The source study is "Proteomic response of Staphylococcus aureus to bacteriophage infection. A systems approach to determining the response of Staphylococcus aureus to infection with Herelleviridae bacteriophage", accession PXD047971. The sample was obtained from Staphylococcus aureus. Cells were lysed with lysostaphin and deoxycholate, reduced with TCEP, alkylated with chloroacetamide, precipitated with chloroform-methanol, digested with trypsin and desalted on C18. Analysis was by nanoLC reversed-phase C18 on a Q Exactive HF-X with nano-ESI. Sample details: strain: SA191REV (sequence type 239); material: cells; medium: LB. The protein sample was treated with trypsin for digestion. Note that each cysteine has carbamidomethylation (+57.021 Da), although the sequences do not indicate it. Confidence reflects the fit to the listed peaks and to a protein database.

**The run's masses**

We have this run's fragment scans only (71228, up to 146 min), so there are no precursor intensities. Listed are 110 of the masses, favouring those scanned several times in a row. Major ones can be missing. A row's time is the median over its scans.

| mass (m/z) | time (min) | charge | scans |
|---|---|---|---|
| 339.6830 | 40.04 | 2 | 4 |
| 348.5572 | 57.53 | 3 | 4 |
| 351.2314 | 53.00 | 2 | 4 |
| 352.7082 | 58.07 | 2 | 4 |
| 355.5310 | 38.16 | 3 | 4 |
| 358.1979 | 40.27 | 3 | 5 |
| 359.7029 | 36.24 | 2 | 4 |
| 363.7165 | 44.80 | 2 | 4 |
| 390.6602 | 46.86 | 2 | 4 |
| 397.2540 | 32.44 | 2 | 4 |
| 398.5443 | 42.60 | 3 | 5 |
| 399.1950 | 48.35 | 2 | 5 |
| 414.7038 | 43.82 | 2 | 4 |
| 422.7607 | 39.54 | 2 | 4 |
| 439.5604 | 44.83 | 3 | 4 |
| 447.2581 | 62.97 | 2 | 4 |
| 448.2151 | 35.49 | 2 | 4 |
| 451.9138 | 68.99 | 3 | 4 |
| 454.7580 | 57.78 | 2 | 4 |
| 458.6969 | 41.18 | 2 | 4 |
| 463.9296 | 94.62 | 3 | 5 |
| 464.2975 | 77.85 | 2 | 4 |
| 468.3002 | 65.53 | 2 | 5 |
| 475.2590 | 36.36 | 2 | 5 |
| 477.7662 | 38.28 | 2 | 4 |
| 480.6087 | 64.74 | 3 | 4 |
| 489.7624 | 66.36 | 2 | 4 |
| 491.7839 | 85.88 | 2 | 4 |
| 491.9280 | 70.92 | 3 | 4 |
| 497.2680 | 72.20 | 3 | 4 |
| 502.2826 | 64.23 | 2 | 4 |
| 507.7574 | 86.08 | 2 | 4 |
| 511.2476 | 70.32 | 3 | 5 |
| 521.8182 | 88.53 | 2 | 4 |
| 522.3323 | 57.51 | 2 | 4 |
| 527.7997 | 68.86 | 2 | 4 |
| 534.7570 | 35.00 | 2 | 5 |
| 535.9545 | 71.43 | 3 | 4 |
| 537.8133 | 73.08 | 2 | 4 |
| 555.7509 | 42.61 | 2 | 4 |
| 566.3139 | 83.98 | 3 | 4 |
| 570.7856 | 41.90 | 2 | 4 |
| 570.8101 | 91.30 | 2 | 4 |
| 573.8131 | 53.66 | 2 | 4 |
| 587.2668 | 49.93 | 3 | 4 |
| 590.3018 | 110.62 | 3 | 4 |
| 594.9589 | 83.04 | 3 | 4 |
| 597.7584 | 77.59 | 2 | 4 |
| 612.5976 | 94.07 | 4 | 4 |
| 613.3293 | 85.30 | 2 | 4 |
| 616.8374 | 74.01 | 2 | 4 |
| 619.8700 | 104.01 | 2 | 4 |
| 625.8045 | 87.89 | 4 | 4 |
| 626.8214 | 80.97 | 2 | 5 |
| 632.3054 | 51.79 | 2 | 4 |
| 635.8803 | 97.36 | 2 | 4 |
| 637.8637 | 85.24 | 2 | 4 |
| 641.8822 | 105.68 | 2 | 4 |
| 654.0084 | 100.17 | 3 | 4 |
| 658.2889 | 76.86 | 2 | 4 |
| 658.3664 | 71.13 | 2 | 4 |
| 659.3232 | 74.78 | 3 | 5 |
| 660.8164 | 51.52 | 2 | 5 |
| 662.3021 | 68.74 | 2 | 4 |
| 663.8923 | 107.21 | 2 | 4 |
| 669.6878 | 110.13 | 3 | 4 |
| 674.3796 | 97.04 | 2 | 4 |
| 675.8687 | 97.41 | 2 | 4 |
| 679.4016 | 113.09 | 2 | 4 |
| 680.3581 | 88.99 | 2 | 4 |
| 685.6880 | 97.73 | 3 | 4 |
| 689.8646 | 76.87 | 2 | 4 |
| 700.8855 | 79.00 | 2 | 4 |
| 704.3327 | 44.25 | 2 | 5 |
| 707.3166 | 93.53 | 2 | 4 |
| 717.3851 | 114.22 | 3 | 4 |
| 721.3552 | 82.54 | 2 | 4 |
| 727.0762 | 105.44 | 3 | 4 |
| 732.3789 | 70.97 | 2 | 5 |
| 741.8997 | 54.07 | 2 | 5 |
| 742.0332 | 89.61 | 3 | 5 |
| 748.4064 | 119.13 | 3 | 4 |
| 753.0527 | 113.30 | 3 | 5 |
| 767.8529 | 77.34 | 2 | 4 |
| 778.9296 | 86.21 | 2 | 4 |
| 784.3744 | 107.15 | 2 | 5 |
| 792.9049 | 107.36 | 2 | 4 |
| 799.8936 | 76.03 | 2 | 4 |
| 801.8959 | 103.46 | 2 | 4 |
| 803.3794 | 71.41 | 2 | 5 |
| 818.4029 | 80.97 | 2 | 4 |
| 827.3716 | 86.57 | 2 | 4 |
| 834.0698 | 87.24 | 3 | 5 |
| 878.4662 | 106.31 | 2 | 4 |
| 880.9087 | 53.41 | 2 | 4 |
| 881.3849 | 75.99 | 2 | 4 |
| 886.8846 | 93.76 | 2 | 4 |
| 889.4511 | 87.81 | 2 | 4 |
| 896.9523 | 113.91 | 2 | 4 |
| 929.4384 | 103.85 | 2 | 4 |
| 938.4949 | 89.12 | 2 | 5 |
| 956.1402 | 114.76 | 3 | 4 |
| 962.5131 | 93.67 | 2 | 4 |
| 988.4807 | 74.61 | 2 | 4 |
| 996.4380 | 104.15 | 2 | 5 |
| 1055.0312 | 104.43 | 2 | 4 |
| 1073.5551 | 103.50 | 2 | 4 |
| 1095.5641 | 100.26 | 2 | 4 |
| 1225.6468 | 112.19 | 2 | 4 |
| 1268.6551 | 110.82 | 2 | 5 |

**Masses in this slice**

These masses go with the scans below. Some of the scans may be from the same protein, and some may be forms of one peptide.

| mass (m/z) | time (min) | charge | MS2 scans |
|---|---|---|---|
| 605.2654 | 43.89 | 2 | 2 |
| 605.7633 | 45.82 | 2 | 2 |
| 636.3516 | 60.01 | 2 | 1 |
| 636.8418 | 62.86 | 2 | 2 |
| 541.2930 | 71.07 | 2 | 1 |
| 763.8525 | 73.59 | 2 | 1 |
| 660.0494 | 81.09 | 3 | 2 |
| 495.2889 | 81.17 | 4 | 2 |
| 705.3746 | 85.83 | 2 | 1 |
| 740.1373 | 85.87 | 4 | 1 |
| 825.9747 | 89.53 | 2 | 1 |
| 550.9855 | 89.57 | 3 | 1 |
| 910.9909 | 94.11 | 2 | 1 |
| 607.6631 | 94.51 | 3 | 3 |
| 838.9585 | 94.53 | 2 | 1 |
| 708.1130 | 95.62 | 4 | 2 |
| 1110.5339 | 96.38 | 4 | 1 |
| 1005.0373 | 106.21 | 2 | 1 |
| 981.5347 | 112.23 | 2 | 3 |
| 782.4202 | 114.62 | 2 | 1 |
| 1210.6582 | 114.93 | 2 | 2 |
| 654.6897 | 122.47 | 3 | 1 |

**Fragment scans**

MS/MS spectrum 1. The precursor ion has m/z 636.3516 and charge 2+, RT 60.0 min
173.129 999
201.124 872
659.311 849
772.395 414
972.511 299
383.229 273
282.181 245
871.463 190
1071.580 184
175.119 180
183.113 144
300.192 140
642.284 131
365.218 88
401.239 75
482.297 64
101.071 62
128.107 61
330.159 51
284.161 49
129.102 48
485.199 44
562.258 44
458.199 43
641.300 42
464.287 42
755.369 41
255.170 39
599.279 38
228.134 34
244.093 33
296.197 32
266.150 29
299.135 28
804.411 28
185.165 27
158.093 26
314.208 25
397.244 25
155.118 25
Fragment ions: 175.119 is y1+ +R, 562.258 is y5+, 659.311 is y6+ +P, 330.159 is y6++, 772.395 is y7+ +L, 871.463 is y8+ +V, 972.511 is y9+ +T, 1071.580 is y10+ +V, 201.124 is b2+ +TV, 300.192 is b3+ +V, 401.239 is b4+ +T, 158.093 is y1-NH3+, 458.199 is y4-NH3+, 641.300 is y6-H2O+, 642.284 is y6-NH3+, 755.369 is y7-NH3+, 183.113 is b2-H2O+, 282.181 is b3-H2O+, 383.229 is b4-H2O+, 482.297 is b5-H2O+, 173.129 is a2+, 296.197 is int. TVL-H2O, 299.135 is int. PSN, 314.208 is int. TVL, 397.244 is int. VLPS, 485.199 is int. PSNGE
What it could be:
* TVVTVLPSNGER - 99%
From: Cysteine synthase (cysK, P63870)

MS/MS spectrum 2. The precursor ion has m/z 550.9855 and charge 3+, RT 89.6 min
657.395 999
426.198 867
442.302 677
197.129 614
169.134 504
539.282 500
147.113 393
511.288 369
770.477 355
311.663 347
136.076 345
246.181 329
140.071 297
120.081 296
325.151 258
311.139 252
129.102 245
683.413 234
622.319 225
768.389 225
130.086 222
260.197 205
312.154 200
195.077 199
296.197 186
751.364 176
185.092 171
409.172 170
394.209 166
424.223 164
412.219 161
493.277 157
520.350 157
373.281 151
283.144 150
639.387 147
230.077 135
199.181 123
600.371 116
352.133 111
Fragment ions: 147.113 is y1+ +K, 246.181 is y2+ +V, 442.302 is y4+ +PV, 600.371 is y6+ +GT, 657.395 is y7+ +G, 770.477 is y8+ +I, 197.129 is b2+ +PV, 312.154 is b3+ +D, 426.198 is b4+ +N, 539.282 is b5+ +I, 768.389 is b7+ +TQ, 129.102 is y1-H2O+, 130.086 is y1-NH3+, 639.387 is y7-H2O+, 409.172 is b4-NH3+, 622.319 is b6-H2O+, 751.364 is b7-NH3+, 169.134 is a2+, 511.288 is a5+, 230.077 is int. DN, 296.197 is int. PVV
What it could be:
* PVDNITQIIGGTPVVK - 99%
From: Cysteine synthase (cysK, P63870)

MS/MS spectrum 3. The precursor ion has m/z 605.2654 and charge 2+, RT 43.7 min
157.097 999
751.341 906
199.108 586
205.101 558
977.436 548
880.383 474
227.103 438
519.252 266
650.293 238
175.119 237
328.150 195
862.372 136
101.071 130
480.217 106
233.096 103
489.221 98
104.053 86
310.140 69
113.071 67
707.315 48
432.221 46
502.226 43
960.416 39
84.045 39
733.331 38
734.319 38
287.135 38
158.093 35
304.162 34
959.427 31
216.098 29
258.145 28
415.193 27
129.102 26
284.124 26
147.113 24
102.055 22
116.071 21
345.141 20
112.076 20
Fragment ions: 175.119 is y1+ +R, 304.162 is y2+ +E, 432.221 is y3+ +Q, 519.252 is y4+ +S, 650.293 is y5+ +M, 751.341 is y6+ +T, 880.383 is y7+ +E, 977.436 is y8+ +P, 489.221 is y8++, 233.096 is b2+ +TM, 158.093 is y1-NH3+, 287.135 is y2-NH3+, 415.193 is y3-NH3+, 502.226 is y4-NH3+, 733.331 is y6-H2O+, 734.319 is y6-NH3+, 862.372 is y7-H2O+, 959.427 is y8-H2O+, 960.416 is y8-NH3+, 480.217 is y8-H2O++, 205.101 is a2+, 199.108 is int. PE-CO, 216.098 is int. SQ, 227.103 is int. PE, 310.140 is int. PET-H2O, 328.150 is int. PET, 345.141 is int. SQE, 84.045 is Imm-E-H2O, 101.071 is Imm-Q, 102.055 is Imm-E, 104.053 is Imm-M
What it could be:
* TMPETMSQER - 99%
From: Cysteine synthase (cysK, P63870)

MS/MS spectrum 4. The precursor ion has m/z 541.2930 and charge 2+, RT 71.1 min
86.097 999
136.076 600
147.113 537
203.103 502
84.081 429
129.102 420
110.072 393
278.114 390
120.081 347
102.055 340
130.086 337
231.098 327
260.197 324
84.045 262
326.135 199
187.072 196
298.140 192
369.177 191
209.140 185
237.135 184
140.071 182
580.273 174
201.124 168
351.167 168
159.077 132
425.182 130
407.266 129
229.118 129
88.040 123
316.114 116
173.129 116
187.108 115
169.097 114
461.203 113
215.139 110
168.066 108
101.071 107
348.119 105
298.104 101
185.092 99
Fragment ions: 147.113 is y1+ +K, 260.197 is y2+ +I, 231.098 is b2+ +TE, 129.102 is y1-H2O+, 130.086 is y1-NH3+, 203.103 is a2+, 84.045 is Imm-E-H2O, 84.081 is Imm-K-NH3, 86.097 is Imm-L/I, 88.040 is Imm-D, 102.055 is Imm-E, 136.076 is Imm-Y
What it could be:
* TEIYDSIIK - 35%
From: Cysteine synthase (cysK, P63870), if the peptide is right

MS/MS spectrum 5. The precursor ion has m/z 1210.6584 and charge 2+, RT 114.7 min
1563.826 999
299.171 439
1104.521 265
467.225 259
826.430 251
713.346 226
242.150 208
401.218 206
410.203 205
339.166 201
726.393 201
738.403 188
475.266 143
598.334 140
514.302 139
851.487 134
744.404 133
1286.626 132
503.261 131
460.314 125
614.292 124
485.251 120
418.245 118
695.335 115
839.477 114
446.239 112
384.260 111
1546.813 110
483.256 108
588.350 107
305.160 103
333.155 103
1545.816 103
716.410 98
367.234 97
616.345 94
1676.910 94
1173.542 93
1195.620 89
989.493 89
Fragment ions: 460.314 is y4+, 738.403 is y6+ +YD, 851.487 is y7+ +I, 1195.620 is y10+ +NTE, 1563.826 is y14+, 1676.910 is y15+ +I, 242.150 is b2+ +LQ, 299.171 is b3+ +G, 744.404 is b8+, 1545.816 is y14-H2O+, 1546.813 is y14-NH3+, 726.393 is b8-H2O+, 839.477 is b9-H2O+, 716.410 is a8+, 333.155 is int. GAGF, 483.256 is int. PGTLN
What it could be:
* LQGLGAGFIPGTLNTEIYDSIIK - 90%
From: Cysteine synthase (cysK, P63870)

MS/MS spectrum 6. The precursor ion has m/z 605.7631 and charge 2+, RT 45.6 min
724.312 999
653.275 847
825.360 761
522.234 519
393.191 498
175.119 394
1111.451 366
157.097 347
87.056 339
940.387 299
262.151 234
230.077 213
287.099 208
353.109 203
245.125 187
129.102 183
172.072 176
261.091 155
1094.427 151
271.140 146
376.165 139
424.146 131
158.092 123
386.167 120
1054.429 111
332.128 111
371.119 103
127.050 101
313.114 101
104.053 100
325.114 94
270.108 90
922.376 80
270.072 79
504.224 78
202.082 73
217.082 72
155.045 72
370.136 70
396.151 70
Fragment ions: 175.119 is y1+ +R, 262.151 is y2+ +S, 393.191 is y3+ +M, 522.234 is y4+ +E, 653.275 is y5+ +M, 724.312 is y6+ +A, 825.360 is y7+ +T, 940.387 is y8+ +D, 1054.429 is y9+ +N, 1111.451 is y10+ +G, 157.097 is b2+ +VG, 271.140 is b3+ +N, 386.167 is b4+ +D, 158.092 is y1-NH3+, 245.125 is y2-NH3+, 376.165 is y3-NH3+, 504.224 is y4-H2O+, 922.376 is y8-H2O+, 1094.427 is y10-NH3+, 129.102 is a2+, 172.072 is int. GN, 202.082 is int. ND-CO, 217.082 is int. DT, 230.077 is int. ND, 261.091 is int. ME, 287.099 is int. GND, 332.128 is int. AME, 87.056 is Imm-N, 104.053 is Imm-M
What it could be:
* VGNDTAMEMSR - 99%
From: Cysteine synthase (cysK, P63870)

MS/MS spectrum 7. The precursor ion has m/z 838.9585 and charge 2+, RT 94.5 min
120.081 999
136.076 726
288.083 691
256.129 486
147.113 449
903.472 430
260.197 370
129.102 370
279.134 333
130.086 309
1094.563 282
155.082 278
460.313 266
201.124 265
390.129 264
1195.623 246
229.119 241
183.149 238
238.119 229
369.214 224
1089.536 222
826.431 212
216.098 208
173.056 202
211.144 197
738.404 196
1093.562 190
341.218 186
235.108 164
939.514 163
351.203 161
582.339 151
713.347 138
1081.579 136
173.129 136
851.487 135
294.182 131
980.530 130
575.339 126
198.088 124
Against scan 5, the neutral mass is about 743.40 Da lighter. Shared peaks include scan 5's y4+, y6+, y7+ and y10+.
Fragment ions: 147.113 is y1+ +K, 260.197 is y2+ +I, 460.313 is y4+ +SI, 575.339 is y5+ +D, 738.404 is y6+ +Y, 851.487 is y7+ +I, 980.530 is y8+ +E, 1081.579 is y9+ +T, 1195.623 is y10+ +N, 211.144 is b2+ +IP, 369.214 is b4+ +GT, 826.431 is b8+, 939.514 is b9+ +I, 129.102 is y1-H2O+, 130.086 is y1-NH3+, 351.203 is b4-H2O+, 183.149 is a2+, 341.218 is a4+, 238.119 is int. PGT-H2O, 256.129 is int. PGT, 136.076 is Imm-Y
What it could be:
* IPGTLNTEIYDSIIK - 99%
From: Cysteine synthase (cysK, P63870)

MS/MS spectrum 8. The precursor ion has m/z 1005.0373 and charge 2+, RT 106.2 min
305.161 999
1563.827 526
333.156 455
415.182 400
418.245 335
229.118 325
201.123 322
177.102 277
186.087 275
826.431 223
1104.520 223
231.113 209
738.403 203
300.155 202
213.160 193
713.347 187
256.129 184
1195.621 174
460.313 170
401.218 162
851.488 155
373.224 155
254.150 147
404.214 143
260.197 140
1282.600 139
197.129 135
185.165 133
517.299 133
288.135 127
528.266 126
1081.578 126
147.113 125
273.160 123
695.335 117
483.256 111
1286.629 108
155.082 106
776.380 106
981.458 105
Against scan 7, this peptide measures about 332.16 Da heavier. Shared peaks include scan 7's y1+, y2+, y4+, y6+, y7+, y9+ and y10+.
Fragment ions: 147.113 is y1+ +K, 260.197 is y2+ +I, 460.313 is y4+ +SI, 738.403 is y6+ +YD, 851.488 is y7+ +I, 1081.578 is y9+ +TE, 1195.621 is y10+ +N, 1563.827 is y14+, 186.087 is b3+ +GAG, 333.156 is b4+ +F, 305.161 is a4+, 256.129 is int. PGT, 483.256 is int. PGTLN
What it could be:
* GAGFIPGTLNTEIYDSIIK - 99%
From: Cysteine synthase (cysK, P63870)

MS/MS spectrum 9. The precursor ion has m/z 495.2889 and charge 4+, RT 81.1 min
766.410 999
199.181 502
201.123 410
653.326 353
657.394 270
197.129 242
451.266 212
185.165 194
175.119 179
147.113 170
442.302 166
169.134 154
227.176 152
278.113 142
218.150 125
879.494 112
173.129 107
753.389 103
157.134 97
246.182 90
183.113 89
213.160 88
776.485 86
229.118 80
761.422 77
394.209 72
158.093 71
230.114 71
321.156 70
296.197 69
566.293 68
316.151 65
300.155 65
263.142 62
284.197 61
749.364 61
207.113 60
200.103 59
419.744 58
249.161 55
Relative to scan 2, this peptide measures about 327.19 Da heavier. Shared peaks include that scan's y1+, y2+, y4+ and y7+. Moved by the same mass: that scan's b4+ to 753.389 (b7+ here).
Fragment ions: 147.113 is y1+ +K, 246.182 is y2+ +V, 173.129 is y3++ +V, 442.302 is y4+ +P, 657.394 is y7+ +GGT, 200.103 is b2+ +AQ, 753.389 is b7+
What it could be:
* AQKPVDNITQIIGGTPVVK - 90%
From: Cysteine synthase (cysK, P63870)

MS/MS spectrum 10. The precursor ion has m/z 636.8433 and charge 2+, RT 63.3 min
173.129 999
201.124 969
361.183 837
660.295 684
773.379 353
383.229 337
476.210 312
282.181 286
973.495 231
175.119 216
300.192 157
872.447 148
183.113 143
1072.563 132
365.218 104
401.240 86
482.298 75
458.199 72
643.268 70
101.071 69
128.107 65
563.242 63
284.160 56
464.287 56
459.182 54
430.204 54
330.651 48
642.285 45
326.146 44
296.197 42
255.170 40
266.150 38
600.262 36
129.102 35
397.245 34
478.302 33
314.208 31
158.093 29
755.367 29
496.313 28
Relative to scan 1, the neutral mass is about 0.98 Da heavier. Shared peaks include scan 1's b2+, b3+, b4+ and y1+. Shifted by that mass, divided by the ion's charge: that scan's y5+ to 563.242, y6+ to 660.295, y6++ to 330.651, y7+ to 773.379, y8+ to 872.447.
Fragment ions: 175.119 is y1+ +R, 361.183 is y3+ +GE, 476.210 is y4+ +N(deam), 563.242 is y5+ +S, 660.295 is y6+ +P, 330.651 is y6++, 773.379 is y7+ +L, 872.447 is y8+ +V, 973.495 is y9+ +T, 1072.563 is y10+ +V, 201.124 is b2+ +TV, 300.192 is b3+ +V, 401.240 is b4+ +T, 158.093 is y1-NH3+, 458.199 is y4-H2O+, 459.182 is y4-NH3+, 642.285 is y6-H2O+, 643.268 is y6-NH3+, 755.367 is y7-H2O+, 183.113 is b2-H2O+, 282.181 is b3-H2O+, 383.229 is b4-H2O+, 482.298 is b5-H2O+, 173.129 is a2+, 296.197 is int. TVL-H2O, 314.208 is int. TVL, 397.245 is int. VLPS
What it could be:
* TVVTVLPSN(deam)GER - 99%
From: Cysteine synthase (cysK, P63870)

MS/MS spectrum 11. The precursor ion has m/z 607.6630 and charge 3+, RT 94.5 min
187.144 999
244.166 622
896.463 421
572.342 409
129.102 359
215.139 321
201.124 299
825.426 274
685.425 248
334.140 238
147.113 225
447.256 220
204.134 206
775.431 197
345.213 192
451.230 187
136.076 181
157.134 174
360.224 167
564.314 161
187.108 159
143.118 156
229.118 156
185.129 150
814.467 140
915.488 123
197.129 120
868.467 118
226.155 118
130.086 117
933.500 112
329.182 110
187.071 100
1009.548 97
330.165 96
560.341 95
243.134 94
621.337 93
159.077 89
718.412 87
Fragment ions: 147.113 is y1+ +K, 204.134 is y2+ +G, 360.224 is y4+ +GV, 447.256 is y5+ +S, 560.341 is y6+ +L, 718.412 is y8+ +GT, 775.431 is y9+ +G, 933.500 is y11+ +GT, 215.139 is b2+ +TI, 330.165 is b3+ +D, 129.102 is y1-H2O+, 130.086 is y1-NH3+, 187.108 is y2-NH3+, 915.488 is y11-H2O+, 197.129 is b2-H2O+, 187.144 is a2+, 329.182 is int. GGTL, 334.140 is int. DAF
What it could be:
* TIDAFLAGVGTGGTLSGVGK - 99%
From: Cysteine synthase (cysK, P63870)

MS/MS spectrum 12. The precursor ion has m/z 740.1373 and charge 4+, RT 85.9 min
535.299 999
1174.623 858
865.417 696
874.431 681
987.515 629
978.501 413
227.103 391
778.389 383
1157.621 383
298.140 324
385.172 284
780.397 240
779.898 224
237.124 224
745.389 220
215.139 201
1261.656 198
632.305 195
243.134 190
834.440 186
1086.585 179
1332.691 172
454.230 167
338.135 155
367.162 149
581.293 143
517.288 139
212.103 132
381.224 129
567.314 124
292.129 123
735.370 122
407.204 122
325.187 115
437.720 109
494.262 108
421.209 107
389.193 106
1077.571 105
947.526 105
Fragment ions: 381.224 is y3+ +PHK, 535.299 is y5+ +PG, 778.389 is y8+ +GGE, 865.417 is y9+ +S, 978.501 is y10+ +L, 1077.571 is y11+ +V, 1174.623 is y12+ +P, 1261.656 is y13+ +S, 1332.691 is y14+ +A, 779.898 is y16++ +PE, 421.209 is b3+ +KEY, 632.305 is b5+ +PN, 745.389 is b6+ +I, 874.431 is b7+ +E, 437.720 is b7++, 987.515 is b8+ +I, 494.262 is b8++, 1086.585 is b9+ +V, 1157.621 is b10+ +A, 212.103 is int. PN, 215.139 is int. IE-CO, 227.103 is int. EP, 243.134 is int. IE, 298.140 is int. PEA, 325.187 is int. PNI, 385.172 is int. PEAS, 389.193 is int. PGPH, 454.230 is int. PNIE, 567.314 is int. PNIEI, 581.293 is int. PEASPV, 780.397 is y16++ iso1
What it could be:
* KEYPNIEIVAIEPEASPVLSGGEPGPHK - 99%
From: Cysteine synthase (cysK, P63870)

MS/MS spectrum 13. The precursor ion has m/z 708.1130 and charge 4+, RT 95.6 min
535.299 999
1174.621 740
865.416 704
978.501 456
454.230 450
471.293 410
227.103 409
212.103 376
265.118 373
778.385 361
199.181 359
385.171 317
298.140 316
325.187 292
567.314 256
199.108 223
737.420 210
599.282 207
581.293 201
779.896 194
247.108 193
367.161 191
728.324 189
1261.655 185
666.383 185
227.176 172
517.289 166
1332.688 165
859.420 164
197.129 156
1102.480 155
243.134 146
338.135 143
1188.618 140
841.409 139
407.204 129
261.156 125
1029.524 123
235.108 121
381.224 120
Relative to scan 12, this peptide measures about 128.10 Da lighter. Shared peaks include that scan's y5+, y8+, y9+, y10+, y12+, y13+, y14+ and y16++. Moved by the same mass: that scan's b8+ to 859.420 (b7+ here), b10+ to 1029.524 (b9+ here).
Fragment ions: 381.224 is y3+ +PHK, 535.299 is y5+ +PG, 778.385 is y8+ +GGE, 865.416 is y9+ +S, 978.501 is y10+ +L, 1174.621 is y12+ +PV, 1261.655 is y13+ +S, 1332.688 is y14+ +A, 779.896 is y16++ +PE, 859.420 is b7+, 1029.524 is b9+ +VA, 599.282 is b5-H2O+, 728.324 is b6-H2O+, 841.409 is b7-H2O+, 265.118 is a2+, 197.129 is int. PV, 199.108 is int. EP-CO, 212.103 is int. PN, 227.103 is int. EP, 243.134 is int. IE, 298.140 is int. PEA, 325.187 is int. PNI, 385.171 is int. PEAS, 454.230 is int. PNIE, 567.314 is int. PNIEI, 581.293 is int. PEASPV, 666.383 is int. PNIEIV
What it could be:
* EYPNIEIVAIEPEASPVLSGGEPGPHK - 90%
From: Cysteine synthase (cysK, P63870)

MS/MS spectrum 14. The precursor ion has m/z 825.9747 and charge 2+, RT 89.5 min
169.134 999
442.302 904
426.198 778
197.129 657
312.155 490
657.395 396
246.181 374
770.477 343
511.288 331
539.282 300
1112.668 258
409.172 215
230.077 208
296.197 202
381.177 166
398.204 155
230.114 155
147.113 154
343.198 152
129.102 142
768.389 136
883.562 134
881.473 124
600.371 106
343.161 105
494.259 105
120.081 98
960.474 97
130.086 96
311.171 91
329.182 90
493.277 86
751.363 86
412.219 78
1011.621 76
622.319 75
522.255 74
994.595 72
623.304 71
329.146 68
Same neutral mass as scan 2, at another charge and at about the same time. The peaks in common include that scan's b5+, b7+, y1+, y2+, y4+, y6+, y7+ and y8+.
Fragment ions: 147.113 is y1+ +K, 246.181 is y2+ +V, 442.302 is y4+ +PV, 600.371 is y6+ +GT, 657.395 is y7+ +G, 770.477 is y8+ +I, 883.562 is y9+ +I, 1011.621 is y10+ +Q, 1112.668 is y11+ +T, 197.129 is b2+ +PV, 312.155 is b3+ +D, 426.198 is b4+ +N, 539.282 is b5+ +I, 768.389 is b7+ +TQ, 881.473 is b8+ +I, 129.102 is y1-H2O+, 130.086 is y1-NH3+, 994.595 is y10-NH3+, 409.172 is b4-NH3+, 522.255 is b5-NH3+, 622.319 is b6-H2O+, 623.304 is b6-NH3+, 751.363 is b7-NH3+, 169.134 is a2+, 398.204 is a4+, 511.288 is a5+, 230.077 is int. DN, 230.114 is int. TQ, 296.197 is int. PVV, 311.171 is int. NIT-H2O, 329.146 is int. VDN, 329.182 is int. NIT, 343.161 is int. DNI, 343.198 is int. ITQ
What it could be:
* PVDNITQIIGGTPVVK - 99%
From: Cysteine synthase (cysK, P63870)

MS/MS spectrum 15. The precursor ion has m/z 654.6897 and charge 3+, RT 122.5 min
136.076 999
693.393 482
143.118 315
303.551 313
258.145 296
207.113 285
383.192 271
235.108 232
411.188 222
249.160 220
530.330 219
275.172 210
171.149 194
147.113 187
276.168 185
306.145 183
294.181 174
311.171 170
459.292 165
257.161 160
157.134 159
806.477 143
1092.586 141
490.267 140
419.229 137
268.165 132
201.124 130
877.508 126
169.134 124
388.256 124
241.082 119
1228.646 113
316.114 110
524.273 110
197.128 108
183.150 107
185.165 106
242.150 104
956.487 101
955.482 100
Fragment ions: 147.113 is y1+ +K, 275.172 is y2+ +Q, 388.256 is y3+ +I, 459.292 is y4+ +A, 530.330 is y5+ +A, 693.393 is y6+ +Y, 806.477 is y7+ +I, 877.508 is y8+ +A, 316.114 is b3+ +EEG, 257.161 is y2-H2O+, 258.145 is y2-NH3+, 241.082 is b2-H2O+, 411.188 is b4-H2O+, 524.273 is b5-H2O+, 201.124 is int. IS, 207.113 is int. YA-CO, 235.108 is int. YA, 242.150 is int. IQ, 306.145 is int. YAA, 419.229 is int. AAIY, 136.076 is Imm-Y
What it could be:
* EEGILAGISSGAAIYAAIQK - 99%
From: Cysteine synthase (cysK, P63870)

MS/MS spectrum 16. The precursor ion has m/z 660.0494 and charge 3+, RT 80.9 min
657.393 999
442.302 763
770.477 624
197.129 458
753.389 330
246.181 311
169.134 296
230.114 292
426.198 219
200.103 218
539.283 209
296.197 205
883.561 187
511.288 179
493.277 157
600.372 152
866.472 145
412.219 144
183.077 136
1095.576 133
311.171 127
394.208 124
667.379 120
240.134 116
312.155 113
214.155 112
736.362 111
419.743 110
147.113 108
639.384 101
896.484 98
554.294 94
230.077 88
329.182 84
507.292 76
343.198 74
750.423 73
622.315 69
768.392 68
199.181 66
The same neutral mass as scan 9, in a different charge state and at about the same time. Shared peaks include scan 9's b2+, b7+, y1+, y2+, y4+ and y7+.
Fragment ions: 147.113 is y1+ +K, 246.181 is y2+ +V, 442.302 is y4+ +PV, 600.372 is y6+ +GT, 657.393 is y7+ +G, 770.477 is y8+ +I, 883.561 is y9+ +I, 200.103 is b2+ +AQ, 753.389 is b7+, 866.472 is b8+ +I, 1095.576 is b10+ +TQ, 639.384 is y7-H2O+, 183.077 is b2-NH3+, 311.171 is b3-NH3+, 507.292 is b5-NH3+, 622.315 is b6-NH3+, 736.362 is b7-NH3+, 539.283 is b10-H2O++, 169.134 is int. PV-CO, 197.129 is int. PV, 230.077 is int. DN, 230.114 is int. TQ, 296.197 is int. PVV, 312.155 is int. PVD, 329.182 is int. NIT, 343.198 is int. ITQ, 426.198 is int. PVDN
What it could be:
* AQKPVDNITQIIGGTPVVK - 99%
From: Cysteine synthase (cysK, P63870)

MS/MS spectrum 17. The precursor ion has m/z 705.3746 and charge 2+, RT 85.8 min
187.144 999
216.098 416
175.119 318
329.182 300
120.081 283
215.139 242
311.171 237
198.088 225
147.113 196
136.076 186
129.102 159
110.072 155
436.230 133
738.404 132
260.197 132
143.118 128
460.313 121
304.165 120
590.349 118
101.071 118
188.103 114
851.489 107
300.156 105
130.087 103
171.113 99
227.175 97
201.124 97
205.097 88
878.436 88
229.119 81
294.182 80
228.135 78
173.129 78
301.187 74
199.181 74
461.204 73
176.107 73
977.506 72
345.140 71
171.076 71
Relative to scan 7, the neutral mass is about 267.17 Da lighter. Recurring here: scan 7's y1+, y2+, y4+, y6+ and y7+.
Fragment ions: 147.113 is y1+ +K, 260.197 is y2+ +I, 460.313 is y4+ +SI, 738.404 is y6+ +YD, 851.489 is y7+ +I, 215.139 is b2+ +TL, 329.182 is b3+ +N, 129.102 is y1-H2O+, 130.087 is y1-NH3+, 311.171 is b3-H2O+, 187.144 is a2+, 301.187 is a3+, 173.129 is int. SI-CO, 188.103 is int. NT-CO, 198.088 is int. NT-H2O, 199.181 is int. II-CO, 201.124 is int. SI, 216.098 is int. NT, 227.175 is int. II, 228.135 is int. LN, 345.140 is int. NTE, 136.076 is Imm-Y
What it could be:
* TLNTEIYDSIIK - 90%
From: Cysteine synthase (cysK, P63870)

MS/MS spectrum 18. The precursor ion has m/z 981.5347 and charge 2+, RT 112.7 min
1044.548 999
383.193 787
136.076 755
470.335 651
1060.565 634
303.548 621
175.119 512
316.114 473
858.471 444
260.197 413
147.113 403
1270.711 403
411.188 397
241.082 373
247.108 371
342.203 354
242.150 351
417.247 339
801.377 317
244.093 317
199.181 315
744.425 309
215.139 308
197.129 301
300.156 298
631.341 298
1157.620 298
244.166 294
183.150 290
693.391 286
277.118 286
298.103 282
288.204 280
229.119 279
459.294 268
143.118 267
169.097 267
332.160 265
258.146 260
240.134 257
Same neutral mass as scan 15, in a different charge state, but 10 min earlier. Shared peaks include that scan's b3+, y1+, y4+ and y6+.
Fragment ions: 147.113 is y1+ +K, 459.294 is y4+ +AIQ, 693.391 is y6+ +YA, 316.114 is b3+ +EEG, 258.146 is y2-NH3+, 241.082 is b2-H2O+, 298.103 is b3-H2O+, 411.188 is b4-H2O+, 242.150 is int. LAG, 300.156 is int. EGI, 136.076 is Imm-Y
What it could be:
* EEGILAGISSGAAIYAAIQK - 60%
From: Cysteine synthase (cysK, P63870), if the peptide is right

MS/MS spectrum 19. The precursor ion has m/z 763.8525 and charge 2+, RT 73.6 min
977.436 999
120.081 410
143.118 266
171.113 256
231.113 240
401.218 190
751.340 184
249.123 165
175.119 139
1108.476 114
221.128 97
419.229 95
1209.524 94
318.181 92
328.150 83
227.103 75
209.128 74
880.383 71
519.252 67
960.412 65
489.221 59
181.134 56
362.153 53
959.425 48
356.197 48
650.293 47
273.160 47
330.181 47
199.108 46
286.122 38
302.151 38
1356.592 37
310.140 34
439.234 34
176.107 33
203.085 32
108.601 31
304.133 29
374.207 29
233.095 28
Compared with scan 3, this peptide measures about 317.17 Da heavier. Shared peaks include that scan's y1+, y4+, y5+, y6+, y7+, y8+ and y8++.
Fragment ions: 175.119 is y1+ +R, 519.252 is y4+ +SQE, 650.293 is y5+ +M, 751.340 is y6+ +T, 880.383 is y7+ +E, 977.436 is y8+ +P, 489.221 is y8++, 1108.476 is y9+ +M, 1209.524 is y10+ +T, 1356.592 is y11+ +F, 171.113 is b2+ +AV, 318.181 is b3+ +F, 419.229 is b4+ +T, 959.425 is y8-H2O+, 960.412 is y8-NH3+, 401.218 is b4-H2O+, 143.118 is a2+, 199.108 is int. PE-CO, 221.128 is int. FT-CO, 227.103 is int. PE, 231.113 is int. FT-H2O, 233.095 is int. TM, 249.123 is int. FT, 310.140 is int. PET-H2O, 328.150 is int. PET, 120.081 is Imm-F
What it could be:
* AVFTMPETMSQER - 99%
From: Cysteine synthase (cysK, P63870)

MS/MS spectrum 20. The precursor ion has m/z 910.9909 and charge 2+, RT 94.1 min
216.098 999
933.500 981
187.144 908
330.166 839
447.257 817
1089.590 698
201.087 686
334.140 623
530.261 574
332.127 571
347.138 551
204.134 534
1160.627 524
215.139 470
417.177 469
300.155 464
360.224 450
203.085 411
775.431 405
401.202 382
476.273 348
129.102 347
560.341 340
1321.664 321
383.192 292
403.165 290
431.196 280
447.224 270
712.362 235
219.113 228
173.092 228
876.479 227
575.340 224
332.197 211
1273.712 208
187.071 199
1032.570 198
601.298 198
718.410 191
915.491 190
The same neutral mass as scan 11, at another charge and at about the same time. The peaks in common include that scan's b3+, y2+, y4+, y5+, y6+, y8+, y9+ and y11+.
Fragment ions: 204.134 is y2+ +GK, 360.224 is y4+ +GV, 447.257 is y5+ +S, 560.341 is y6+ +L, 718.410 is y8+ +GT, 775.431 is y9+ +G, 876.479 is y10+ +T, 933.500 is y11+ +G, 1032.570 is y12+ +V, 1089.590 is y13+ +G, 1160.627 is y14+ +A, 1273.712 is y15+ +L, 215.139 is b2+ +TI, 330.166 is b3+ +D, 401.202 is b4+ +A, 129.102 is y1-H2O+, 915.491 is y11-H2O+, 383.192 is b4-H2O+, 530.261 is b5-H2O+, 187.144 is a2+, 187.071 is int. DA, 216.098 is int. GTG, 219.113 is int. AF, 300.155 is int. IDA, 332.197 is int. AFL, 334.140 is int. DAF, 447.224 is int. IDAF
What it could be:
* TIDAFLAGVGTGGTLSGVGK - 99%
From: Cysteine synthase (cysK, P63870)

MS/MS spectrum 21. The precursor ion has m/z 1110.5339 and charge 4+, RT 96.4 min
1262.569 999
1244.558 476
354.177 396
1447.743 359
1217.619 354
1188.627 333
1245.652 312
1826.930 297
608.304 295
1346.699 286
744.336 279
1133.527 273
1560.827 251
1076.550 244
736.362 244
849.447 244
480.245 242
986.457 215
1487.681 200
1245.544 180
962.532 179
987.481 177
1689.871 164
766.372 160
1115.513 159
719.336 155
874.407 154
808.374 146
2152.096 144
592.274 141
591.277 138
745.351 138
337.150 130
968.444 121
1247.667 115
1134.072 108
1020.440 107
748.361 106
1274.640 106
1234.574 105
Fragment ions: 480.245 is y4+, 608.304 is y5+ +Q, 736.362 is y6+ +Q, 849.447 is y7+ +L, 962.532 is y8+ +L, 1188.627 is y10+ +PE, 1245.652 is y11+ +G, 1346.699 is y12+ +T, 1447.743 is y13+ +T, 1560.827 is y14+ +L, 1689.871 is y15+ +E, 1826.930 is y16+ +H, 2152.096 is y19+ +PEV, 1076.550 is y19++, 1217.619 is y22++ +PAN, 1274.640 is y23++ +N, 766.372 is b6+, 986.457 is b8+ +GY, 1133.527 is b9+ +F, 1262.569 is b10+ +E, 1487.681 is b12+ +PQ, 808.374 is b13++ +Q, 591.277 is y5-NH3+, 719.336 is y6-NH3+, 748.361 is b6-H2O+, 968.444 is b8-H2O+, 1115.513 is b9-H2O+, 1244.558 is b10-H2O+, 1245.544 is b10-NH3+, 1234.574 is a10+, 354.177 is int. PQQ, 592.274 is int. PEVHE, 744.336 is int. PQQFEN
What it could be:
* ELKEEHGYFEPQQFENPANPEVHELTTGPELLQQFEGK - 99%
From: Cysteine synthase (cysK, P63870)

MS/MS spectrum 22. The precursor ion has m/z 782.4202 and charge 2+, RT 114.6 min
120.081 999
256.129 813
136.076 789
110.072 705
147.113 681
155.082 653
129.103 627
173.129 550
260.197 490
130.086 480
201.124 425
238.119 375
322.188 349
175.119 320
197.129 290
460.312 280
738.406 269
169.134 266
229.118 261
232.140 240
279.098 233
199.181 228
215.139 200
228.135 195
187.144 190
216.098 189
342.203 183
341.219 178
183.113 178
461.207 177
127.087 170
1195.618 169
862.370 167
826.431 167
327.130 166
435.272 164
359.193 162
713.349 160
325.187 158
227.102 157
Compared with scan 7, the neutral mass is about 113.08 Da lighter. Recurring here: that scan's y1+, y2+, y4+, y6+ and y10+. Moved by the same mass: scan 7's b4+ to 256.129 (b3+ here), b8+ to 713.349 (b7+ here), b9+ to 826.431 (b8+ here).
Fragment ions: 147.113 is y1+ +K, 260.197 is y2+ +I, 460.312 is y4+ +SI, 738.406 is y6+ +YD, 1195.618 is y10+, 155.082 is b2+ +PG, 256.129 is b3+ +T, 713.349 is b7+, 826.431 is b8+ +I, 129.103 is y1-H2O+, 130.086 is y1-NH3+, 238.119 is b3-H2O+, 127.087 is a2+, 228.135 is a3+, 173.129 is int. SI-CO, 183.113 is int. SI-H2O, 187.144 is int. TL-CO, 197.129 is int. TL-H2O, 201.124 is int. SI, 215.139 is int. TL, 216.098 is int. NT, 279.098 is int. YD, 136.076 is Imm-Y
What it could be:
* PGTLNTEIYDSIIK - 99%
From: Cysteine synthase (cysK, P63870)

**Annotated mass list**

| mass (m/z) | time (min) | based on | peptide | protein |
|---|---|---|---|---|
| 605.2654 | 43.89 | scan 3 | TMPETMSQER | cysK |
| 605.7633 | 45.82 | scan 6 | VGNDTAMEMSR | cysK |
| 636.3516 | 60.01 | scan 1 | TVVTVLPSNGER | cysK |
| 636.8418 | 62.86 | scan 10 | TVVTVLPSN(deam)GER | cysK |
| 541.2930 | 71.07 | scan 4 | TEIYDSIIK (only a guess) | cysK, if the peptide is right |
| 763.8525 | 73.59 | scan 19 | AVFTMPETMSQER | cysK |
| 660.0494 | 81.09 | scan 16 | AQKPVDNITQIIGGTPVVK | cysK |
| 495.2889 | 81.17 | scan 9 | AQKPVDNITQIIGGTPVVK | cysK |
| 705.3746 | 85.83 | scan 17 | TLNTEIYDSIIK | cysK |
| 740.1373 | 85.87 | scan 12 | KEYPNIEIVAIEPEASPVLSGGEPGPHK | cysK |
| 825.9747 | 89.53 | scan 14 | PVDNITQIIGGTPVVK | cysK |
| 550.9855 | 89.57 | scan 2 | PVDNITQIIGGTPVVK | cysK |
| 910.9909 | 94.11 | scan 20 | TIDAFLAGVGTGGTLSGVGK | cysK |
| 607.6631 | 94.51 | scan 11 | TIDAFLAGVGTGGTLSGVGK | cysK |
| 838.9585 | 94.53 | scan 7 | IPGTLNTEIYDSIIK | cysK |
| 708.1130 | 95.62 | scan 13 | EYPNIEIVAIEPEASPVLSGGEPGPHK | cysK |
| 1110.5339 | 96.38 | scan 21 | ELKEEHGYFEPQQFENPANPEVHELTTGPELLQQFEGK | cysK |
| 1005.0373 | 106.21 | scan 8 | GAGFIPGTLNTEIYDSIIK | cysK |
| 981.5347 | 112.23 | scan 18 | EEGILAGISSGAAIYAAIQK (uncertain) | cysK, if the peptide is right |
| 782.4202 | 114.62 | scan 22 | PGTLNTEIYDSIIK | cysK |
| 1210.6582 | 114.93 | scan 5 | LQGLGAGFIPGTLNTEIYDSIIK | cysK |
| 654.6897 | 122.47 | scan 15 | EEGILAGISSGAAIYAAIQK | cysK |

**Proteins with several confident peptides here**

- Scans 1, 2, 3, 5, 6, 7, 8, 9, 10, 11, 12, 13, 14, 15, 16, 17, 19, 20, 21 and 22: 16 peptides of Cysteine synthase (cysK, P63870). These scans cover residues 2-20, 92-104, 133-190, 194-255, 260-279 and 288-299 of its 310 residues. Scans 4 and 18 may belong here too.